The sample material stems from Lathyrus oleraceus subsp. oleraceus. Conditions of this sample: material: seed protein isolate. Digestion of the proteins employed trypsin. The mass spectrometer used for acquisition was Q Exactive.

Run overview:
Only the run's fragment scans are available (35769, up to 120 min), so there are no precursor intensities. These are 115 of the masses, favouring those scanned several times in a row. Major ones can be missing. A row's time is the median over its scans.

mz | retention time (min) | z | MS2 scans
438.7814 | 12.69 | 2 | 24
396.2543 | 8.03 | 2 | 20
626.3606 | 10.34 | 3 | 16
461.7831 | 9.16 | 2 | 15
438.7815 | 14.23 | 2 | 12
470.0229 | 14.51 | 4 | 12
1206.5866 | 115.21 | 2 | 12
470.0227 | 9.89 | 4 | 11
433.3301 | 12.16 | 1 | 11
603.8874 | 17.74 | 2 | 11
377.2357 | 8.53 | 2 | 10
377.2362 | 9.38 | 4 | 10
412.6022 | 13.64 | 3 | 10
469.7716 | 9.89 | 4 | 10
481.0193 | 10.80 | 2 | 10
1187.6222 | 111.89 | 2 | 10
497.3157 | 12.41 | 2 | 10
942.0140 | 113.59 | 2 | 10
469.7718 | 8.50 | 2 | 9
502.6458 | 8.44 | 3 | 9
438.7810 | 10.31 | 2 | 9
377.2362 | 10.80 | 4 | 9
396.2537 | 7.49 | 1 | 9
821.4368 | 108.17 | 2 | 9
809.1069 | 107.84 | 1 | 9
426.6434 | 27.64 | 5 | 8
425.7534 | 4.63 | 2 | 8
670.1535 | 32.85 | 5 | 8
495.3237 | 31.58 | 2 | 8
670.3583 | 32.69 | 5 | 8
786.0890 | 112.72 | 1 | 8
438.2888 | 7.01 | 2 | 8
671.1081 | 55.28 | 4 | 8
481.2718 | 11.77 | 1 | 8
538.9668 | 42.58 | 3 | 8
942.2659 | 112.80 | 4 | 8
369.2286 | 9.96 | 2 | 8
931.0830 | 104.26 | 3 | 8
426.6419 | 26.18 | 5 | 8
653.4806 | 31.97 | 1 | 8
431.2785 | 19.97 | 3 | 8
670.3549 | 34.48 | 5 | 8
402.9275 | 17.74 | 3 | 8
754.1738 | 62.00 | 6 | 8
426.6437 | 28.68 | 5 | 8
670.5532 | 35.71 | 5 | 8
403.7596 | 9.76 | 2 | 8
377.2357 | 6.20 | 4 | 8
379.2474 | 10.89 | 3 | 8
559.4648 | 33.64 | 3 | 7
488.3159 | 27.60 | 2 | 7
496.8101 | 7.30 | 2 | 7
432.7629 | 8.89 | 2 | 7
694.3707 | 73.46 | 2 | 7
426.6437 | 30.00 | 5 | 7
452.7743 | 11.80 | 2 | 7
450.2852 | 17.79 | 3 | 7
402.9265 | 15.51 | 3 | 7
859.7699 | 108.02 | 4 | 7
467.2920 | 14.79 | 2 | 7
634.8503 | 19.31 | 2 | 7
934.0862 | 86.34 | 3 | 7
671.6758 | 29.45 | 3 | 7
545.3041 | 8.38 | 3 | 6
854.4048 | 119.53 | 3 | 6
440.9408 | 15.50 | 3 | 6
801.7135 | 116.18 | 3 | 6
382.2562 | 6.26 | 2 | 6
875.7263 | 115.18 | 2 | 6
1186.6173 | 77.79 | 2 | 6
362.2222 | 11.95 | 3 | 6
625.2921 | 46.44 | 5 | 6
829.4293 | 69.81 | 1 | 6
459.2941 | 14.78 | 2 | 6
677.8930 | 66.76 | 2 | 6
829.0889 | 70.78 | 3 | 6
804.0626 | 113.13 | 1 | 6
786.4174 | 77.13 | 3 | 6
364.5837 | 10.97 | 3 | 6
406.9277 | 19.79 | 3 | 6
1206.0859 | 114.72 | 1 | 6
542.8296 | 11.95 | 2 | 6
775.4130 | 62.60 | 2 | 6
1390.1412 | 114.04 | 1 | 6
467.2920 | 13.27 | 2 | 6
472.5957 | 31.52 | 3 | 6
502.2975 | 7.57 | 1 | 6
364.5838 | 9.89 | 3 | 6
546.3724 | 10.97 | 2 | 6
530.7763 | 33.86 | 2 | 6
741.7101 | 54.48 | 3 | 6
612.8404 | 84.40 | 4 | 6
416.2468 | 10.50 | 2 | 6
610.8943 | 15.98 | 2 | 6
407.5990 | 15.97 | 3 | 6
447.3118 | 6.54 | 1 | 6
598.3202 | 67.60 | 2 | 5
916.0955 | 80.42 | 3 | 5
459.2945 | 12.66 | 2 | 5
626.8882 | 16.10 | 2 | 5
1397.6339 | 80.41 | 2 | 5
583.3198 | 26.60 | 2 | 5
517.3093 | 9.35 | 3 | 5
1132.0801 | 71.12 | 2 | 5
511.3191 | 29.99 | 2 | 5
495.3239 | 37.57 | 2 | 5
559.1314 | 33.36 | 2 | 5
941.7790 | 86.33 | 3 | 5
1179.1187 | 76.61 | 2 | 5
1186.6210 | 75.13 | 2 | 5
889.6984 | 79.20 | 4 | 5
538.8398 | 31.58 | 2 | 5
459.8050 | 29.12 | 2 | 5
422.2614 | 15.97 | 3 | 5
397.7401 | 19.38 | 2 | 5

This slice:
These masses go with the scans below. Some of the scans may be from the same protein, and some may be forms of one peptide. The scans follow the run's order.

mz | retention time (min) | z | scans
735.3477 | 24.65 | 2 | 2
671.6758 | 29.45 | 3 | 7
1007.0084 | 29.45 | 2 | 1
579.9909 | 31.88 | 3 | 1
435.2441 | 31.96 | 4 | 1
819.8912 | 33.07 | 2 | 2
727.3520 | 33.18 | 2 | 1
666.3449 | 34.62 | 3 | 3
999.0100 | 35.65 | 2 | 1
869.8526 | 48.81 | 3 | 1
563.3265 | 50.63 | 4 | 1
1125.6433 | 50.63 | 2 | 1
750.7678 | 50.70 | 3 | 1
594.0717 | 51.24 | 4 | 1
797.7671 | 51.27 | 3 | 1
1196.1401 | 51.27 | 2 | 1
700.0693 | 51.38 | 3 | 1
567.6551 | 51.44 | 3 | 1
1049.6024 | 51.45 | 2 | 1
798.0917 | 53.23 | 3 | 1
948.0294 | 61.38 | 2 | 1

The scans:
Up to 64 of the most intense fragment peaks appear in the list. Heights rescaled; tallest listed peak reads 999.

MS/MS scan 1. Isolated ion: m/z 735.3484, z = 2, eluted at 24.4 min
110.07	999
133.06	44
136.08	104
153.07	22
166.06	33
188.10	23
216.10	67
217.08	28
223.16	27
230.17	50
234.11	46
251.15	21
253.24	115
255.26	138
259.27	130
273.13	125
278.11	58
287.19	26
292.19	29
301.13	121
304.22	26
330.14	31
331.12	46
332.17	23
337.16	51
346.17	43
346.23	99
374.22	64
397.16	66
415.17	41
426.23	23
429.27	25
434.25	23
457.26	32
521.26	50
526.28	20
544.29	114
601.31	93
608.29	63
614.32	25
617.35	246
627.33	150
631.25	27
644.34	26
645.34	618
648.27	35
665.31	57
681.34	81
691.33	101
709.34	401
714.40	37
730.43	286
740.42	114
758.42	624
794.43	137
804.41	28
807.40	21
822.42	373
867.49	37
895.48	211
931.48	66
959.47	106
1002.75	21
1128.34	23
Putative peptide: (tmt)-GSM(ox)STIHYNTN
Chance of being right: 99%
Protein: p54 protein (p54, O49927)
Peak labels:
ion	m/z
imm. H	110.07
y1	133.06
imm. Y	136.08
y2-H2O	216.10
y2-NH3	217.08
whole tag	230.17
y2	234.11
b1	287.19
y3-H2O	330.14
y3-NH3	331.12
a2	346.23
b2	374.22
int HYN	415.17
b3-CH4SO	457.26
b3	521.26
b4-CH4SO	544.29
b4	608.29
y5-NH3	631.25
b5-CH4SO	645.34
y5	648.27
a5	681.34
b5-H2O	691.33
b5	709.34
b6-CH4SO	758.42
a6	794.43
b6-H2O	804.41
b6	822.42
b7-CH4SO	895.48
a7	931.48
b7	959.47

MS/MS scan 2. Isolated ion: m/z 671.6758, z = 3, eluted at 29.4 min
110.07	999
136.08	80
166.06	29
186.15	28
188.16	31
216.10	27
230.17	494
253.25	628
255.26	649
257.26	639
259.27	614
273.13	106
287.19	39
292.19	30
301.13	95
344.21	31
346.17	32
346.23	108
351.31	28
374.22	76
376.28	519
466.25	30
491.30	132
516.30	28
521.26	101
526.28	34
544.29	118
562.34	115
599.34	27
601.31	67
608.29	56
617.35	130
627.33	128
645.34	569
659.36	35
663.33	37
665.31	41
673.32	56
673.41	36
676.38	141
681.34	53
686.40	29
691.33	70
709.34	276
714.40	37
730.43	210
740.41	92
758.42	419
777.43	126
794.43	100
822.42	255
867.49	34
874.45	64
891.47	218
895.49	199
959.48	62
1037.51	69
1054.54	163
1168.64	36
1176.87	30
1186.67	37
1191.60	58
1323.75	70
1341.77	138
Compared with scan 1, the neutral mass is about 543.32 Da heavier. Shared peaks include that scan's b1, b2, b3, b4, b5, b6 and b7. Shifted by that mass: that scan's y1 to 676.38 (y4 here), y2 to 777.43 (y5 here), y5 to 1191.60 (y8 here).
Putative peptide: (tmt)-GSM(ox)STIHYNTNAN(deam)K(tmt)
Chance of being right: 99%
Protein: p54 protein (p54, O49927)
Peak labels:
ion	m/z
imm. H	110.07
imm. Y	136.08
whole tag	230.17
b1	287.19
a2	346.23
b2	374.22
y1	376.28
y2	491.30
b3	521.26
b4-CH4SO	544.29
y3	562.34
b4	608.29
b5-CH4SO	645.34
y4-NH3	659.36
y4	676.38
a5	681.34
b5-H2O	691.33
b5	709.34
b6-CH4SO	758.42
y5	777.43
a6	794.43
b6	822.42
y6-NH3	874.45
y6	891.47
b7-CH4SO	895.49
b7	959.48
y7-NH3	1037.51
y7	1054.54
y8	1191.60

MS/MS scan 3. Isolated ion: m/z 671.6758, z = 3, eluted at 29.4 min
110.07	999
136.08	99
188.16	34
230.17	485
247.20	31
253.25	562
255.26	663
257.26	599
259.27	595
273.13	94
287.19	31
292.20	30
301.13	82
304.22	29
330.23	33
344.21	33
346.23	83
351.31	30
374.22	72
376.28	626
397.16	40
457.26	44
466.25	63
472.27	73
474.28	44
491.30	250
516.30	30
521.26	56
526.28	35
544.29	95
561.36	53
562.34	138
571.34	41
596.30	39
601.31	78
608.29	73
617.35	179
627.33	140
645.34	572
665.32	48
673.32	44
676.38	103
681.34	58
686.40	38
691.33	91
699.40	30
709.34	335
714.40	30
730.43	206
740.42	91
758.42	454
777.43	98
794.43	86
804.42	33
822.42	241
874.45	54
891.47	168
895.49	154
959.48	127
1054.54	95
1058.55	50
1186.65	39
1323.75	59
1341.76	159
Same precursor as scan 2 and at about the same time. Recurring here: that scan's b7, y1, y2, y3, y4, y5, y6 and y7.
Putative peptide: (tmt)-GSM(ox)STIHYNTNAN(deam)K(tmt)
Chance of being right: 99%
Protein: p54 protein (p54, O49927)
Peak labels:
ion	m/z
imm. H	110.07
imm. Y	136.08
whole tag	230.17
b1	287.19
a2	346.23
b2	374.22
y1	376.28
b3-CH4SO	457.26
y2-NH3	474.28
y2	491.30
b3	521.26
b4-CH4SO	544.29
y3	562.34
y8++	596.30
b4	608.29
b5-CH4SO	645.34
y4	676.38
a5	681.34
b5-H2O	691.33
b5	709.34
b6-CH4SO	758.42
y5	777.43
a6	794.43
b6-H2O	804.42
b6	822.42
y6-NH3	874.45
y6	891.47
b7-CH4SO	895.49
b7	959.48
y7	1054.54
b8-CH4SO	1058.55

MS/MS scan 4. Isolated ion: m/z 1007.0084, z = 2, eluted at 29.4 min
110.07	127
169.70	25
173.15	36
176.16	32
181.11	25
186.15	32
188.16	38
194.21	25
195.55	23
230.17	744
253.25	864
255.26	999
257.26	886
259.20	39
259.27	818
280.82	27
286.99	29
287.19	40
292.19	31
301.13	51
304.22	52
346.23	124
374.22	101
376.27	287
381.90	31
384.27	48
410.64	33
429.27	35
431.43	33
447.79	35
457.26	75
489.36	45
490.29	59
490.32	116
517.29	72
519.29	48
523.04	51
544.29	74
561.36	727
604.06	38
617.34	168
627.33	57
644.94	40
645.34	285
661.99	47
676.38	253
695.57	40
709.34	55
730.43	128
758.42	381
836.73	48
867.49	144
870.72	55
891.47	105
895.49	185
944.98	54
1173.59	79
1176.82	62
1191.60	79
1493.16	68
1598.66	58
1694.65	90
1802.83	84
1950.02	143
The same neutral mass as scan 2, at another charge and at about the same time. A modification may sit on another residue here, which would move the fragments between the two sites. Recurring here: scan 2's b1, b2, b5, y1, y4, y6 and y8.
Putative peptide: (tmt)-GSM(ox)STIHYNTN(deam)ANK(tmt)
Chance of being right: 99%
Protein: p54 protein (p54, O49927)
Peak labels:
ion	m/z
imm. H	110.07
whole tag	230.17
a1	259.20
b1	287.19
a2	346.23
b2	374.22
y1	376.27
b3-CH4SO	457.26
y2	490.32
b4-CH4SO	544.29
y3	561.36
b5-CH4SO	645.34
y4	676.38
b5	709.34
b6-CH4SO	758.42
y6	891.47
b7-CH4SO	895.49
y8-H2O	1173.59
y8	1191.60

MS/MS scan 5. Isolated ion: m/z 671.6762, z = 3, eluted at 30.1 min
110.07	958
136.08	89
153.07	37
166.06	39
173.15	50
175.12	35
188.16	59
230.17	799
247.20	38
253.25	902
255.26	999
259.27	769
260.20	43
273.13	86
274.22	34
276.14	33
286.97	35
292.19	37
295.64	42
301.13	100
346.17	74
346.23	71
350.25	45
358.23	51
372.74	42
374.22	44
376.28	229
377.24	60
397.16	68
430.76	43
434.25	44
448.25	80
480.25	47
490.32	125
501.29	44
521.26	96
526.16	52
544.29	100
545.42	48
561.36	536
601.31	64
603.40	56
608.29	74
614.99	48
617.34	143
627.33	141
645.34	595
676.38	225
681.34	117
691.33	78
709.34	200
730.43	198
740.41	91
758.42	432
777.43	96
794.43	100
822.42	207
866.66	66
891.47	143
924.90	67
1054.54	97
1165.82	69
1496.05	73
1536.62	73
Same precursor as scan 2. A modification may sit on another residue here, which would move the fragments between the two sites. Shared peaks include that scan's b4, b5, b6, y1, y4, y5, y6 and y7.
Putative peptide: (tmt)-GSM(ox)STIHYNTN(deam)ANK(tmt)
Chance of being right: 99%
Protein: p54 protein (p54, O49927)
Peak labels:
ion	m/z
imm. H	110.07
imm. Y	136.08
whole tag	230.17
a2	346.23
b2	374.22
y1	376.28
b7++	480.25
y2	490.32
b3	521.26
b4-CH4SO	544.29
y3	561.36
b4	608.29
b5-CH4SO	645.34
y4	676.38
a5	681.34
b5-H2O	691.33
b5	709.34
b6-CH4SO	758.42
y5	777.43
a6	794.43
b6	822.42
y6	891.47
y7	1054.54

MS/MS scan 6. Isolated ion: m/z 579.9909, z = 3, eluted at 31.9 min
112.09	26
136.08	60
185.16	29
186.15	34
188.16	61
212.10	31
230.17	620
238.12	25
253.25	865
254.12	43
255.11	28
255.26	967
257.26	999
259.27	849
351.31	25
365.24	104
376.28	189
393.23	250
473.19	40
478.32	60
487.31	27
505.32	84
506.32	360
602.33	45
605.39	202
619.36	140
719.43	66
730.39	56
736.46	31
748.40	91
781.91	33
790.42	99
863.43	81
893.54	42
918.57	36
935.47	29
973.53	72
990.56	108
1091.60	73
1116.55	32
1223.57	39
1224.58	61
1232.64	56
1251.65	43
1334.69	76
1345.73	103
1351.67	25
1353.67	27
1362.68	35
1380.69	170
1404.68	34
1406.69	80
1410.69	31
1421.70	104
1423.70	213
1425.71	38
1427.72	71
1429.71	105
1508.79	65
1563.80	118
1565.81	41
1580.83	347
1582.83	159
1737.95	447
Putative peptide: (tmt)-YLVNRDENEK(tmt)
Chance of being right: 99%
Protein: p54 protein (p54, O49927)
Peak labels:
ion	m/z
imm. R-NH3	112.09
imm. Y	136.08
whole tag	230.17
a1	365.24
y1	376.28
b1	393.23
a2	478.32
y2-H2O	487.31
y2	505.32
b2	506.32
y3-NH3	602.33
b3	605.39
y3	619.36
b4	719.43
y4-H2O	730.39
y4	748.40
y5	863.43
b6-NH3	973.53
b6	990.56
y7-NH3	1116.55
y8	1232.64
a9	1334.69
y9	1345.73
b9	1362.68
p	1737.95

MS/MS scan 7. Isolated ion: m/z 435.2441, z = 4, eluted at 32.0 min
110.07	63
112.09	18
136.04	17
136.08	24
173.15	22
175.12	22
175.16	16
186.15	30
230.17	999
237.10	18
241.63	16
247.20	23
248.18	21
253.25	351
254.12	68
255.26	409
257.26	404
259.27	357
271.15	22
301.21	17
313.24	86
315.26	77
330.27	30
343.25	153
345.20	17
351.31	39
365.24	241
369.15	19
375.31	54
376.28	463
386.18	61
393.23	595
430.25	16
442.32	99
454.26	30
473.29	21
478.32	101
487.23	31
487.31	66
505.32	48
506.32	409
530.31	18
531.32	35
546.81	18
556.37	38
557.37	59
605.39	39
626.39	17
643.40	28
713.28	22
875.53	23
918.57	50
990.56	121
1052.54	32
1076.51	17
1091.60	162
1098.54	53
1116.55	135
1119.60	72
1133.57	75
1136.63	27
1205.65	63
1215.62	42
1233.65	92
Same neutral mass as scan 6, in a different charge state and at about the same time. The peaks in common include that scan's b1, b2, b3, b6, y1 and y2.
Putative peptide: (tmt)-YLVNRDENEK(tmt)
Chance of being right: 99%
Protein: p54 protein (p54, O49927)
Peak labels:
ion	m/z
imm. R-NH3	112.09
imm. Y	136.08
whole tag	230.17
a1	365.24
y1	376.28
int NRD	386.18
b1	393.23
a2	478.32
y2-H2O	487.31
y2	505.32
b2	506.32
b3	605.39
b5	875.53
b6	990.56
a7	1091.60
y7-NH3	1116.55
b7	1119.60
y7	1133.57
a8	1205.65
b8	1233.65

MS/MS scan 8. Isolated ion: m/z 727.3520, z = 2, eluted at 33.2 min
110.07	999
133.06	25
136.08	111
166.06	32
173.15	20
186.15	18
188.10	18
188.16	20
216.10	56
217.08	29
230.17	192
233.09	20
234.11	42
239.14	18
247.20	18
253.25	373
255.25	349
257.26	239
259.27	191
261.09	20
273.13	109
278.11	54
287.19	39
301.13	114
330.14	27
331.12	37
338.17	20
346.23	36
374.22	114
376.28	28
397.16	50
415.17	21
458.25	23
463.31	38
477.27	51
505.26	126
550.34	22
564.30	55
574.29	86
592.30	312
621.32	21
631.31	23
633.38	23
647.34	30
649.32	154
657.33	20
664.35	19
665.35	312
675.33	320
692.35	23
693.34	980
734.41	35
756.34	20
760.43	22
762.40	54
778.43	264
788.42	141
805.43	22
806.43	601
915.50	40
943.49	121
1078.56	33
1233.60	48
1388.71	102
Compared with scan 1, this peptide measures about 15.99 Da lighter. Shared peaks include scan 1's b1, b2, y1 and y2. Shifted by that mass: scan 1's b3 to 505.26, b4 to 592.30, b5 to 693.34, b6 to 806.43, b7 to 943.49.
Putative peptide: (tmt)-GSMSTIHYNTN
Chance of being right: 99%
Protein: p54 protein (p54, O49927)
Peak labels:
ion	m/z
imm. H	110.07
y1	133.06
imm. Y	136.08
y2-H2O	216.10
y2-NH3	217.08
whole tag	230.17
y2	234.11
int HY-CO	273.13
int YN	278.11
b1	287.19
int HY	301.13
y3-H2O	330.14
y3-NH3	331.12
a2	346.23
b2	374.22
int HYN	415.17
a3	477.27
b3	505.26
a4	564.30
b4-H2O	574.29
b4	592.30
a5	665.35
b5-H2O	675.33
b5	693.34
a6	778.43
b6-H2O	788.42
b6	806.43
a7	915.50
b7	943.49

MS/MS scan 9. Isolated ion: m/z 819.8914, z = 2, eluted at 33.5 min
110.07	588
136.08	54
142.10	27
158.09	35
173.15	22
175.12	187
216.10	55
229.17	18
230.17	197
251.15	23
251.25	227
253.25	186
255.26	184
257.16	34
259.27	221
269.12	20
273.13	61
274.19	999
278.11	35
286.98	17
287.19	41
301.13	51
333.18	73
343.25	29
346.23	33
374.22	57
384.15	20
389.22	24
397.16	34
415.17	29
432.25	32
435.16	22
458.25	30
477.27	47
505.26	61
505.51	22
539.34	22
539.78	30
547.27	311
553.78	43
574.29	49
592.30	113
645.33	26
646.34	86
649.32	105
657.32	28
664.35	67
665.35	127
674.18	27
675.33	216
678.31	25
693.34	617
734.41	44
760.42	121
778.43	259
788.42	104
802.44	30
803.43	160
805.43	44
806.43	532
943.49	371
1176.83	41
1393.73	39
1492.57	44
Against scan 8, this peptide measures about 185.08 Da heavier. Recurring here: that scan's b1, b2, b3, b4, b5, b6 and b7.
Putative peptide: (tmt)-GSMSTIHYNTNAN
Chance of being right: 99%
Protein: p54 protein (p54, O49927)
Peak labels:
ion	m/z
imm. H	110.07
imm. Y	136.08
whole tag	230.17
b1	287.19
a2	346.23
b2	374.22
int HYN	415.17
a3	477.27
b3	505.26
b8++	553.78
b4-H2O	574.29
b4	592.30
a5	665.35
b5-H2O	675.33
b5	693.34
a6	778.43
b6-H2O	788.42
b6	806.43
b7	943.49

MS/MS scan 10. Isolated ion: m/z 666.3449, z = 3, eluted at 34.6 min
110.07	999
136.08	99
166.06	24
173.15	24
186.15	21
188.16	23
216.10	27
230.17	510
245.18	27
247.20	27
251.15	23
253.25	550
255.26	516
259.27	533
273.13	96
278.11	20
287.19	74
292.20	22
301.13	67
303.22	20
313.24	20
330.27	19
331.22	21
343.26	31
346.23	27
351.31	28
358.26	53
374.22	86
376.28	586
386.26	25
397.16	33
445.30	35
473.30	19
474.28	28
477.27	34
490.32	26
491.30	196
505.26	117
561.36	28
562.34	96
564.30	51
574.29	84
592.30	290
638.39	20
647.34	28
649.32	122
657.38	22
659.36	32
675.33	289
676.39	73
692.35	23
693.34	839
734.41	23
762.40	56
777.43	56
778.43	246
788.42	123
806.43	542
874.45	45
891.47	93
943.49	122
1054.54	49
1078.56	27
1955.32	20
Compared with scan 4, the neutral mass is about 15.99 Da lighter. Shared peaks include that scan's b1, b2, y1, y4 and y6. Shifted by that mass: scan 4's b5 to 693.34.
Putative peptide: (tmt)-GSMSTIHYNTNAN(deam)K(tmt)
Chance of being right: 99%
Protein: p54 protein (p54, O49927)
Peak labels:
ion	m/z
imm. H	110.07
imm. Y	136.08
int NT	216.10
whole tag	230.17
int IH	251.15
int HY-CO	273.13
int YN	278.11
b1	287.19
int HY	301.13
a2	346.23
y1-H2O	358.26
b2	374.22
y1	376.28
y2-H2O	473.30
y2-NH3	474.28
a3	477.27
y2	491.30
b3	505.26
y3	562.34
a4	564.30
b4-H2O	574.29
b4	592.30
y4-NH3	659.36
b5-H2O	675.33
y4	676.39
b5	693.34
y5	777.43
a6	778.43
b6-H2O	788.42
b6	806.43
y6-NH3	874.45
y6	891.47
b7	943.49
y7	1054.54

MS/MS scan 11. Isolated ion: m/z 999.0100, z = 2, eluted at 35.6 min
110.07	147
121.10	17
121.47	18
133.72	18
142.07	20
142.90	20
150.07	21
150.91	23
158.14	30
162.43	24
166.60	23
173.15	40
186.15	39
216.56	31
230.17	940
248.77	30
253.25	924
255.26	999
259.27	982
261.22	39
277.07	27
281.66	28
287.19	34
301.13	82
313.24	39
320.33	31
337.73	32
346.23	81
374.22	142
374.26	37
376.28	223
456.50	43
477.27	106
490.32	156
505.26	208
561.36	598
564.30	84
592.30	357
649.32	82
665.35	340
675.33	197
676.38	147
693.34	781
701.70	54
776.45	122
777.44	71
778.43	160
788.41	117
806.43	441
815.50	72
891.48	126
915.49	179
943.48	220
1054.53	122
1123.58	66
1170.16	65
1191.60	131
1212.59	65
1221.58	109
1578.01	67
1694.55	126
The same neutral mass as scan 10, in a different charge state. A modification may sit on another residue here, which would move the fragments between the two sites. Recurring here: that scan's b3, b4, b5, b6, b7, y1, y6 and y7.
Putative peptide: (tmt)-GSMSTIHYN(deam)TNANK(tmt)
Chance of being right: 55%
Close rivals: (tmt)-GSMSTIHYNTN(deam)ANK(tmt) (confidence 45%)
The site of the modification is ambiguous.
Protein: p54 protein (p54, O49927)
Peak labels (first sequence):
ion	m/z
imm. H	110.07
whole tag	230.17
b1	287.19
int HY	301.13
a2	346.23
b2	374.22
y1	376.28
a3	477.27
y2	490.32
b3	505.26
y3	561.36
a4	564.30
b4	592.30
a5	665.35
b5-H2O	675.33
b5	693.34
y5	776.45
a6	778.43
b6-H2O	788.41
b6	806.43
y6	891.48
a7	915.49
b7	943.48
y7	1054.53
y8	1191.60
b9	1221.58

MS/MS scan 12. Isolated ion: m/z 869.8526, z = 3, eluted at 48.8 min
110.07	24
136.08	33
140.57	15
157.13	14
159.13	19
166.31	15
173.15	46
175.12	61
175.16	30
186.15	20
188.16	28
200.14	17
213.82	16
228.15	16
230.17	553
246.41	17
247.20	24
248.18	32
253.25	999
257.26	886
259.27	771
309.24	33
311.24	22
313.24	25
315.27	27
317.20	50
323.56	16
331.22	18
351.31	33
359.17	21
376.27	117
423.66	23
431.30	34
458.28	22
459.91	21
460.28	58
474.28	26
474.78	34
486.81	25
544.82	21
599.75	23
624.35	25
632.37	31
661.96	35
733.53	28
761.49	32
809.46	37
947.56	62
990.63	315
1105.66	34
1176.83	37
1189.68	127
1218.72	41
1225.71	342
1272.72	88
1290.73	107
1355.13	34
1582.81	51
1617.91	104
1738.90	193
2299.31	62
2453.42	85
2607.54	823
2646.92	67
Putative peptide: (tmt)-SSK(tmt)GELETVLDEQK(tmt)K(tmt)
Chance of being right: 99%
Protein: p54 protein (p54, O49927)
Peak labels:
ion	m/z
whole tag	230.17
b1	317.20
y1	376.27
y3++	431.30
b5++	474.28
y4-H2O++	486.81
y5-NH3++	544.82
y2	733.53
b3	761.49
b11++	809.46
b5	947.56
y4	990.63
y5	1105.66
b7	1189.68
b8-H2O	1272.72
b8	1290.73
b11	1617.91
p	2607.54

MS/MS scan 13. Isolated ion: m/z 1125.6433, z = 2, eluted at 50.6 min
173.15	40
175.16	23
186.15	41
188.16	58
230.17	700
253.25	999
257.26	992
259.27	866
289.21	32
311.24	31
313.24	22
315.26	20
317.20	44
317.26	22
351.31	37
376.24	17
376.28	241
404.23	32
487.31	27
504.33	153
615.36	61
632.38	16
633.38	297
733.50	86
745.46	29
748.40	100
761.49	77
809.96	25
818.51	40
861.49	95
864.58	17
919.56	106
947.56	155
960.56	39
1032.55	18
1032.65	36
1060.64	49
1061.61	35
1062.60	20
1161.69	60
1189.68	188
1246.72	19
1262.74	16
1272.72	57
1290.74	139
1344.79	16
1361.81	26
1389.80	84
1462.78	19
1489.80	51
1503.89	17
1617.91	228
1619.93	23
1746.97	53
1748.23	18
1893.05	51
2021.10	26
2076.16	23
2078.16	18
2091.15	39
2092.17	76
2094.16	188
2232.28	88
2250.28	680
Relative to scan 12, the neutral mass is about 357.26 Da lighter. The peaks in common include scan 12's b1, b3, b5, b7, b8, b11 and y1. Shifted by that mass: that scan's y4 to 633.38 (y3 here), y5 to 748.40 (y4 here).
Putative peptide: (tmt)-SSK(tmt)GELETVLDEQK(tmt)
Chance of being right: 99%
Protein: p54 protein (p54, O49927)
Peak labels:
ion	m/z
whole tag	230.17
a1	289.21
b1	317.20
a2	376.24
y1	376.28
b2	404.23
y2	504.33
y3-H2O	615.36
y3	633.38
a3	733.50
y4	748.40
b3	761.49
b4	818.51
y5	861.49
a5	919.56
b5	947.56
y6	960.56
a6	1032.65
b6	1060.64
a7	1161.69
b7	1189.68
a8	1262.74
b8-H2O	1272.72
b8	1290.74
a9	1361.81
b9	1389.80
y11	1489.80
b11	1617.91
p	2250.28

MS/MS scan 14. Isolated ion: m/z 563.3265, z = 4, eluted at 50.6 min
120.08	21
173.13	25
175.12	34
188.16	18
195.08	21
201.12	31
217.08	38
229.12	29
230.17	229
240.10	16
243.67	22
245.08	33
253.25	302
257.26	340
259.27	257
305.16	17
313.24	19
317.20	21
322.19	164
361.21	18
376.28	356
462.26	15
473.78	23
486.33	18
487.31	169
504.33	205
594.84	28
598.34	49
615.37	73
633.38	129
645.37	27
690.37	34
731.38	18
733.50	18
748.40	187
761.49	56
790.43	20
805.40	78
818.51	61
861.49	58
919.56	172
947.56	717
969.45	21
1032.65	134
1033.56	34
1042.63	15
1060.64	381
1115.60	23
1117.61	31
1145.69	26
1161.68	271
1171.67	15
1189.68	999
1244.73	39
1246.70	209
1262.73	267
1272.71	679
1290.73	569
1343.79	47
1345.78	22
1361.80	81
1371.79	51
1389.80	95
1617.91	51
Same neutral mass as scan 13, in a different charge state and at about the same time. The peaks in common include scan 13's b8, b9, b11, y1, y2, y3, y4 and y5.
Putative peptide: (tmt)-SSK(tmt)GELETVLDEQK(tmt)
Chance of being right: 99%
Protein: p54 protein (p54, O49927)
Peak labels:
ion	m/z
int TV-CO	173.13
int TV	201.12
int DE-CO	217.08
int LD	229.12
whole tag	230.17
int DE	245.08
b1	317.20
y1	376.28
y2-H2O	486.33
y2-NH3	487.31
y2	504.33
y3-H2O	615.37
y3	633.38
y13+++	645.37
y4-NH3	731.38
a3	733.50
y4	748.40
b3	761.49
b4	818.51
y5	861.49
a5	919.56
b5	947.56
b6-H2O	1042.63
b6	1060.64
a7	1161.68
b7-H2O	1171.67
b7	1189.68
a8	1262.73
b8-H2O	1272.71
b8	1290.73
a9	1361.80
b9-H2O	1371.79
b9	1389.80
b11	1617.91

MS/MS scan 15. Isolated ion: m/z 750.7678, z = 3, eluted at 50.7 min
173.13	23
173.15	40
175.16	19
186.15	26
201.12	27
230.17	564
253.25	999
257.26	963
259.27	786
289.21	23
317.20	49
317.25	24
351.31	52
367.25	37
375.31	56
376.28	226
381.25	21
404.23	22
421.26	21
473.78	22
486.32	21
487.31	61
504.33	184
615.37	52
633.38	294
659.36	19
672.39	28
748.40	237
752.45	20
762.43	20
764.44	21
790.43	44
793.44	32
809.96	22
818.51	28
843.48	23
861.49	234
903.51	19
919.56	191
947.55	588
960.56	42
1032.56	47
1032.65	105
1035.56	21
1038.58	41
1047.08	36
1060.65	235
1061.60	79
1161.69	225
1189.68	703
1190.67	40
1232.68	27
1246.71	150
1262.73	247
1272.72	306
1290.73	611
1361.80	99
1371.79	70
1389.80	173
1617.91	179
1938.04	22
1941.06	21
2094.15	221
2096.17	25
The same neutral mass as scan 14, in a different charge state and at about the same time. Recurring here: scan 14's b8, b9, b11, y1, y2, y3, y4 and y5.
Putative peptide: (tmt)-SSK(tmt)GELETVLDEQK(tmt)
Chance of being right: 99%
Protein: p54 protein (p54, O49927)
Peak labels:
ion	m/z
int TV-CO	173.13
int TV	201.12
whole tag	230.17
a1	289.21
b1	317.20
y1	376.28
b3++	381.25
b2	404.23
y2-H2O	486.32
y2-NH3	487.31
y2	504.33
y3-H2O	615.37
y3	633.38
y4	748.40
b4	818.51
y5-H2O	843.48
y5	861.49
a5	919.56
b5	947.55
y6	960.56
a6	1032.65
b6	1060.65
y7	1061.60
a7	1161.69
b7	1189.68
a8	1262.73
b8-H2O	1272.72
b8	1290.73
a9	1361.80
b9-H2O	1371.79
b9	1389.80
b11	1617.91

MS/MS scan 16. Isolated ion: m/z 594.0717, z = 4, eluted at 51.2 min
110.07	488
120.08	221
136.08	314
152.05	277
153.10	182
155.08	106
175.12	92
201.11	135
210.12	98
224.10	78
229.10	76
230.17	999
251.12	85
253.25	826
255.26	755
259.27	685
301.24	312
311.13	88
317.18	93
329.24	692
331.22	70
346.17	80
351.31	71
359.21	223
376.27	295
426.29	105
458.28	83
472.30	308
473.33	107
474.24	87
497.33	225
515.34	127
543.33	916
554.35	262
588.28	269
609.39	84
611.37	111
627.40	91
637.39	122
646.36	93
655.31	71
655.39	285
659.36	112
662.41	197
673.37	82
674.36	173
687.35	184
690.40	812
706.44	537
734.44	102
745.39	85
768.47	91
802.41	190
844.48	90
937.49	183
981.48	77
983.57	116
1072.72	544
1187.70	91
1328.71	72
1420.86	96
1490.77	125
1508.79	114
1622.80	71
Putative peptide: (tmt)-VPAGTPMYLVNRD(-h2o)ENEK(tmt)
Chance of being right: 20%
Close rivals: (tmt)-VPAGT(-h2o)PMYLVNRDENEK(tmt) (confidence 20%); (tmt)-VPAGTPMYLVNRDENE(-h2o)K(tmt) (confidence 5%); (tmt)-VPAGTPMYLVNRDE(-h2o)NEK(tmt) (confidence 5%)
The site of the modification is ambiguous.
Protein: p54 protein (p54, O49927), if the peptide is right
Peak labels (first sequence):
ion	m/z
imm. Y	136.08
whole tag	230.17
a1	301.24
b1	329.24
y1	376.27
b2	426.29
b3	497.33
b4	554.35
a5	627.40
b5-H2O	637.39
b5	655.39
b6-H2O	734.44
y11-H2O++	802.41
y10	1490.77

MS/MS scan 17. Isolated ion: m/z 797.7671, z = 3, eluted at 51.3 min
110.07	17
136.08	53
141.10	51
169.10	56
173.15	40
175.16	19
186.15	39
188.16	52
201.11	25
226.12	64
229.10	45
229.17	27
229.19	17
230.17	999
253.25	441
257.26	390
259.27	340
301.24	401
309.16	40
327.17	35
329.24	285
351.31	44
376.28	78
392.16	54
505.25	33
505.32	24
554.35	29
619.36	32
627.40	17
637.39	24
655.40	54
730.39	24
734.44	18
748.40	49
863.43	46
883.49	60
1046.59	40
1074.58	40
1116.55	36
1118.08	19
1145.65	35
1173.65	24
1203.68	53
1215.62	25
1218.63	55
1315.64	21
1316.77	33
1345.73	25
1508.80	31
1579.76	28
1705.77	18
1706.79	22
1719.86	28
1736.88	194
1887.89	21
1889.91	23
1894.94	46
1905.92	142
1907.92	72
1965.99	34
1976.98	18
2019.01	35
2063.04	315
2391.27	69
Relative to scan 6, this peptide measures about 653.33 Da heavier. Shared peaks include scan 6's y1, y2, y3, y4, y5 and y9.
Putative peptide: (tmt)-VPAGTPMYLVNRDENEK(tmt)
Chance of being right: 99%
Protein: p54 protein (p54, O49927)
Peak labels:
ion	m/z
imm. Y	136.08
int PAG	226.12
whole tag	230.17
a1	301.24
int PAGT	327.17
b1	329.24
y1	376.28
int PMY	392.16
int PMYL	505.25
y2	505.32
b4	554.35
y3	619.36
a5	627.40
b5-H2O	637.39
b5	655.40
y4-H2O	730.39
b6-H2O	734.44
y4	748.40
y5	863.43
b7	883.49
y7-NH3	1116.55
y8-NH3	1215.62
y9	1345.73
y10	1508.80
y12-NH3	1719.86
y12	1736.88
y14	1894.94
y15	1965.99
y16	2063.04
p	2391.27

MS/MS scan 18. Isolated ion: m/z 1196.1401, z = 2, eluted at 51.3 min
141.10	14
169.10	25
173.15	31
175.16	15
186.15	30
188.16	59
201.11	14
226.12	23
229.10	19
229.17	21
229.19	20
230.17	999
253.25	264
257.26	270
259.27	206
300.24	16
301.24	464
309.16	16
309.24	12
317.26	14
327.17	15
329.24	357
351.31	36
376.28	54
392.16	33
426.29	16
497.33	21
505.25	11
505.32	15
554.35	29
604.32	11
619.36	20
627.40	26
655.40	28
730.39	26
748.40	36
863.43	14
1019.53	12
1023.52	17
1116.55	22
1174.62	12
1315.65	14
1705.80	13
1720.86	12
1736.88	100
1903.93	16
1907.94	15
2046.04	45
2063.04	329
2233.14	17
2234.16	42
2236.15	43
The same neutral mass as scan 17, in a different charge state and at about the same time. Recurring here: scan 17's b5, y1, y2, y3, y4, y5, y12 and y16.
Putative peptide: (tmt)-VPAGTPMYLVNRDENEK(tmt)
Chance of being right: 99%
Protein: p54 protein (p54, O49927)
Peak labels:
ion	m/z
int PA-CO	141.10
int PA	169.10
int PM-CO	201.11
int PAG	226.12
int PM	229.10
whole tag	230.17
a1	301.24
int PAGT	327.17
b1	329.24
y1	376.28
int PMY	392.16
b2	426.29
b3	497.33
int PMYL	505.25
y2	505.32
b4	554.35
int PMYLV	604.32
y3	619.36
a5	627.40
b5	655.40
y4-H2O	730.39
y4	748.40
y5	863.43
y6	1019.53
y7-NH3	1116.55
y12	1736.88
y16	2063.04

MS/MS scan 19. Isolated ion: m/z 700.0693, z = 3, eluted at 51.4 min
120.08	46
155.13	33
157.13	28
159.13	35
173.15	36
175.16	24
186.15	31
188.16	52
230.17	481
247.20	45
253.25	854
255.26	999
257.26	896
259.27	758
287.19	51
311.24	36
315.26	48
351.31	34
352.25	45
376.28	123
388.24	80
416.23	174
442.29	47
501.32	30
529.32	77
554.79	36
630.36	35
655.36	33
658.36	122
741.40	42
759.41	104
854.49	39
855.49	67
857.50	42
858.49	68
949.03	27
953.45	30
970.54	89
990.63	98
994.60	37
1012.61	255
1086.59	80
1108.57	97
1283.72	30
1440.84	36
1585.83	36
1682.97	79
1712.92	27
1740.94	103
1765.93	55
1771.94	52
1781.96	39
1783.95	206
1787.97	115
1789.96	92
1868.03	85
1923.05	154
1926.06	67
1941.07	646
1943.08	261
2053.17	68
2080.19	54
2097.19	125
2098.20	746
Putative peptide: (tmt)-GELETVLDEQK(tmt)K(tmt), carrying a sodium ion in place of a proton (+21.982 Da) at an undetermined site
Chance of being right: 40%
Protein: p54 protein (p54, O49927), if the peptide is right
Peak labels:
ion	m/z
whole tag	230.17
b1	287.19
y1	376.28
a2	388.24
b2	416.23
a3	501.32
b3	529.32
a4	630.36
b4	658.36
b5-H2O	741.40
b5	759.41
y4	990.63
b8	1108.57
y8	1440.84
y10	1682.97
p	2098.20

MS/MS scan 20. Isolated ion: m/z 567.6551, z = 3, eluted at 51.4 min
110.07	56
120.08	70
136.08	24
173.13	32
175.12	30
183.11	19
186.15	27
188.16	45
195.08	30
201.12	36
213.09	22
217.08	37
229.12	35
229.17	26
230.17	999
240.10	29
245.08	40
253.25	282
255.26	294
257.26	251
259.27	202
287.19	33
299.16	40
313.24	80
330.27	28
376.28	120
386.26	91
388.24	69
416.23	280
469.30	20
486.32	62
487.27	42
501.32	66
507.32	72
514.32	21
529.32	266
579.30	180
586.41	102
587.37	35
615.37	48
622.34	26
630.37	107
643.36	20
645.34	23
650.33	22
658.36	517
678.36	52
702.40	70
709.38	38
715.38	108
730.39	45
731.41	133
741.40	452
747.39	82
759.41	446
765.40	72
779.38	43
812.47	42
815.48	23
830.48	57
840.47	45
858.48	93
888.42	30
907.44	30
Putative peptide: (tmt)-GELETVLD(-h2o)EQK(tmt)
Chance of being right: 25%
Close rivals: (tmt)-GELETVLDE(-h2o)QK(tmt) (confidence 20%)
The site of the modification is ambiguous.
Protein: p54 protein (p54, O49927), if the peptide is right
Peak labels (first sequence):
ion	m/z
whole tag	230.17
b1	287.19
y1	376.28
a2	388.24
b2	416.23
y2-H2O	486.32
a3	501.32
b3	529.32
y3-H2O	615.37
a4	630.37
y9++	643.36
b4	658.36
y4	730.39
a5	731.41
b5-H2O	741.40
b5	759.41
a6	830.48
b6-H2O	840.47
b6	858.48

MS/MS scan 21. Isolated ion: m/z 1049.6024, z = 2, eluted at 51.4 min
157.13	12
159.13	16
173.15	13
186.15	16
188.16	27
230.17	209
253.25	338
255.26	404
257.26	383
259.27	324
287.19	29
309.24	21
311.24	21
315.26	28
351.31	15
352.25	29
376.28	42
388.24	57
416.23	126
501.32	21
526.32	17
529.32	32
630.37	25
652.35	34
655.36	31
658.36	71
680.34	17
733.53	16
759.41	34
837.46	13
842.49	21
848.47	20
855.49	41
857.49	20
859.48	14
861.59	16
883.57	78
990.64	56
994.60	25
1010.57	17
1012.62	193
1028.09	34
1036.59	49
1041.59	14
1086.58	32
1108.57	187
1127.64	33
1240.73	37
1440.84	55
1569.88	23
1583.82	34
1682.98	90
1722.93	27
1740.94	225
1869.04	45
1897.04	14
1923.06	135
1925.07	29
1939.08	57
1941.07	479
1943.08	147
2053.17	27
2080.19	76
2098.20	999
Relative to scan 12, the neutral mass is about 509.35 Da lighter. Shared peaks include scan 12's y1, y2 and y4. Moved by the same mass: scan 12's b11 to 1108.57 (b8 here).
Putative peptide: (tmt)-GELETVLDEQK(tmt)K(tmt) with a sodium ion in place of a proton (+21.982 Da); the site is not settled
Chance of being right: 90%
Protein: p54 protein (p54, O49927)
Peak labels:
ion	m/z
whole tag	230.17
b1	287.19
y1	376.28
a2	388.24
b2	416.23
a3	501.32
b3	529.32
a4	630.37
b4	658.36
y2	733.53
b5	759.41
y3	861.59
y4	990.64
b8	1108.57
y5	1127.64
y6	1240.73
y8	1440.84
y9	1569.88
y10	1682.98
b11	1722.93
p	2098.20

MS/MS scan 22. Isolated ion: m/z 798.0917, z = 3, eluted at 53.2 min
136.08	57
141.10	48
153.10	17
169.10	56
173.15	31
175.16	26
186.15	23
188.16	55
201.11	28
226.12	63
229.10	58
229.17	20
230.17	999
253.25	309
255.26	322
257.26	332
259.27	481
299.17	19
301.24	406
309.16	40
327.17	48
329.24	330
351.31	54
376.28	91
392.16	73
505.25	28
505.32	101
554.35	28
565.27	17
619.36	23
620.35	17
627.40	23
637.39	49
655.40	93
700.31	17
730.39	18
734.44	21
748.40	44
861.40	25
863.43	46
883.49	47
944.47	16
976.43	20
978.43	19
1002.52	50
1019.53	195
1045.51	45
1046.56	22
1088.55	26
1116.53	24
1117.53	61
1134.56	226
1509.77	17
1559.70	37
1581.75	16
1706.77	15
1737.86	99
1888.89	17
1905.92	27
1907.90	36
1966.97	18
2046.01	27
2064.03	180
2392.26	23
Compared with scan 17, the neutral mass is about 0.97 Da heavier. Shared peaks include that scan's b4, b5, b7, y1, y2, y3, y4 and y5. Moved by the same mass: scan 17's y10 to 1509.77, y12 to 1737.86, y15 to 1966.97, y16 to 2064.03.
Putative peptide: (tmt)-VPAGTPMYLVN(deam)RDENEK(tmt)
Chance of being right: 99%
Protein: p54 protein (p54, O49927)
Peak labels:
ion	m/z
imm. Y	136.08
int PAG	226.12
whole tag	230.17
a1	301.24
int PAGT	327.17
b1	329.24
y1	376.28
int PMY	392.16
int PMYL	505.25
y2	505.32
b4	554.35
y3	619.36
a5	627.40
b5-H2O	637.39
b5	655.40
y4-H2O	730.39
b6-H2O	734.44
y4	748.40
y5	863.43
b7	883.49
y6	1019.53
b8	1046.56
y7-NH3	1117.53
y7	1134.56
y10	1509.77
y12	1737.86
y15	1966.97
y16-H2O	2046.01
y16	2064.03
p	2392.26

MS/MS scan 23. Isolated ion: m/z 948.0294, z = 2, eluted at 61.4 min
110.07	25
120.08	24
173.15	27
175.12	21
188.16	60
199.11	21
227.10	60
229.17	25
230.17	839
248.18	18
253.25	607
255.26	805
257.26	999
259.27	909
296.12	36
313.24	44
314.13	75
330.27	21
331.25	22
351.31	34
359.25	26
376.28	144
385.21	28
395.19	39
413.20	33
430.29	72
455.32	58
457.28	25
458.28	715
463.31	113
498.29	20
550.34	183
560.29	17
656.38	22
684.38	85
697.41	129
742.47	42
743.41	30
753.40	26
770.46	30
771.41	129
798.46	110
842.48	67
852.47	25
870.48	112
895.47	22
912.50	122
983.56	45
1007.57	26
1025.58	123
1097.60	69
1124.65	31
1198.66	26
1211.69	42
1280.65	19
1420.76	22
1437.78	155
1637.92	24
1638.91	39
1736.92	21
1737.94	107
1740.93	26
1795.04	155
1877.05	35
Putative peptide: (tmt)-K(succ)PESVLNTFSSK(tmt)
Chance of being right: 90%
Protein: p54 protein (p54, O49927)
Peak labels:
ion	m/z
imm. F	120.08
whole tag	230.17
int PES-H2O	296.12
int PES	314.13
y1-NH3	359.25
y1	376.28
int PESV	413.20
a1	430.29
b1	458.28
y2	463.31
y3	550.34
a3	656.38
b3	684.38
y4	697.41
a4	743.41
b4-H2O	753.40
b4	771.41
y5	798.46
a5	842.48
b5-H2O	852.47
b5	870.48
y6-NH3	895.47
y6	912.50
b6	983.56
y7-H2O	1007.57
y7	1025.58
b7	1097.60
y8	1124.65
b8	1198.66
y9	1211.69
y11-NH3	1420.76
y11	1437.78

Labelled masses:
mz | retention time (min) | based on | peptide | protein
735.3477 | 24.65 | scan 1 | (tmt)-GSM(ox)STIHYNTN | p54
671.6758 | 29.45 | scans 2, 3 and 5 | (tmt)-GSM(ox)STIHYNTNAN(deam)K(tmt) | p54
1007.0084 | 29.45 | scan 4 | (tmt)-GSM(ox)STIHYNTN(deam)ANK(tmt) | p54
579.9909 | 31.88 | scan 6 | (tmt)-YLVNRDENEK(tmt) | p54
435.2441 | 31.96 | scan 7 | (tmt)-YLVNRDENEK(tmt) | p54
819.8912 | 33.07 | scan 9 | (tmt)-GSMSTIHYNTNAN | p54
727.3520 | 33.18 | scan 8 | (tmt)-GSMSTIHYNTN | p54
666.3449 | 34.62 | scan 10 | (tmt)-GSMSTIHYNTNAN(deam)K(tmt) | p54
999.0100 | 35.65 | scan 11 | (tmt)-GSMSTIHYN(deam)TNANK(tmt) (site uncertain) | p54
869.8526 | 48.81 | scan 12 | (tmt)-SSK(tmt)GELETVLDEQK(tmt)K(tmt) | p54
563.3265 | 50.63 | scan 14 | (tmt)-SSK(tmt)GELETVLDEQK(tmt) | p54
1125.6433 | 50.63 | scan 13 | (tmt)-SSK(tmt)GELETVLDEQK(tmt) | p54
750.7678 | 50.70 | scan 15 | (tmt)-SSK(tmt)GELETVLDEQK(tmt) | p54
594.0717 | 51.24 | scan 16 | (tmt)-VPAGTPMYLVNRD(-h2o)ENEK(tmt) (only a guess) | p54, if the peptide is right
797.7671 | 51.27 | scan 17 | (tmt)-VPAGTPMYLVNRDENEK(tmt) | p54
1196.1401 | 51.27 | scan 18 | (tmt)-VPAGTPMYLVNRDENEK(tmt) | p54
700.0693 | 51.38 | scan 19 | (tmt)-GELETVLDEQK(tmt)K(tmt) with a sodium ion in place of a proton (+21.982 Da) (unlocalised) (only a guess) | p54, if the peptide is right
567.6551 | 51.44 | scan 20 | (tmt)-GELETVLD(-h2o)EQK(tmt) (only a guess) | p54, if the peptide is right
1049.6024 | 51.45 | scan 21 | (tmt)-GELETVLDEQK(tmt)K(tmt) + a sodium ion in place of a proton (+21.982 Da) (site open) | p54
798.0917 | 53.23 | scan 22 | (tmt)-VPAGTPMYLVN(deam)RDENEK(tmt) | p54
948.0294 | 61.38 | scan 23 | (tmt)-K(succ)PESVLNTFSSK(tmt) | p54

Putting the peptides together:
- Scans 1, 2, 3, 4, 5, 6, 7, 8, 9, 10, 11, 12, 13, 14, 15, 17, 18, 21, 22 and 23: 9 peptides of p54 protein (p54, O49927). These scans cover residues 182-198, 227-238, 246-260 and 334-347 of its 483 residues. Scans 16, 19 and 20 may belong here too.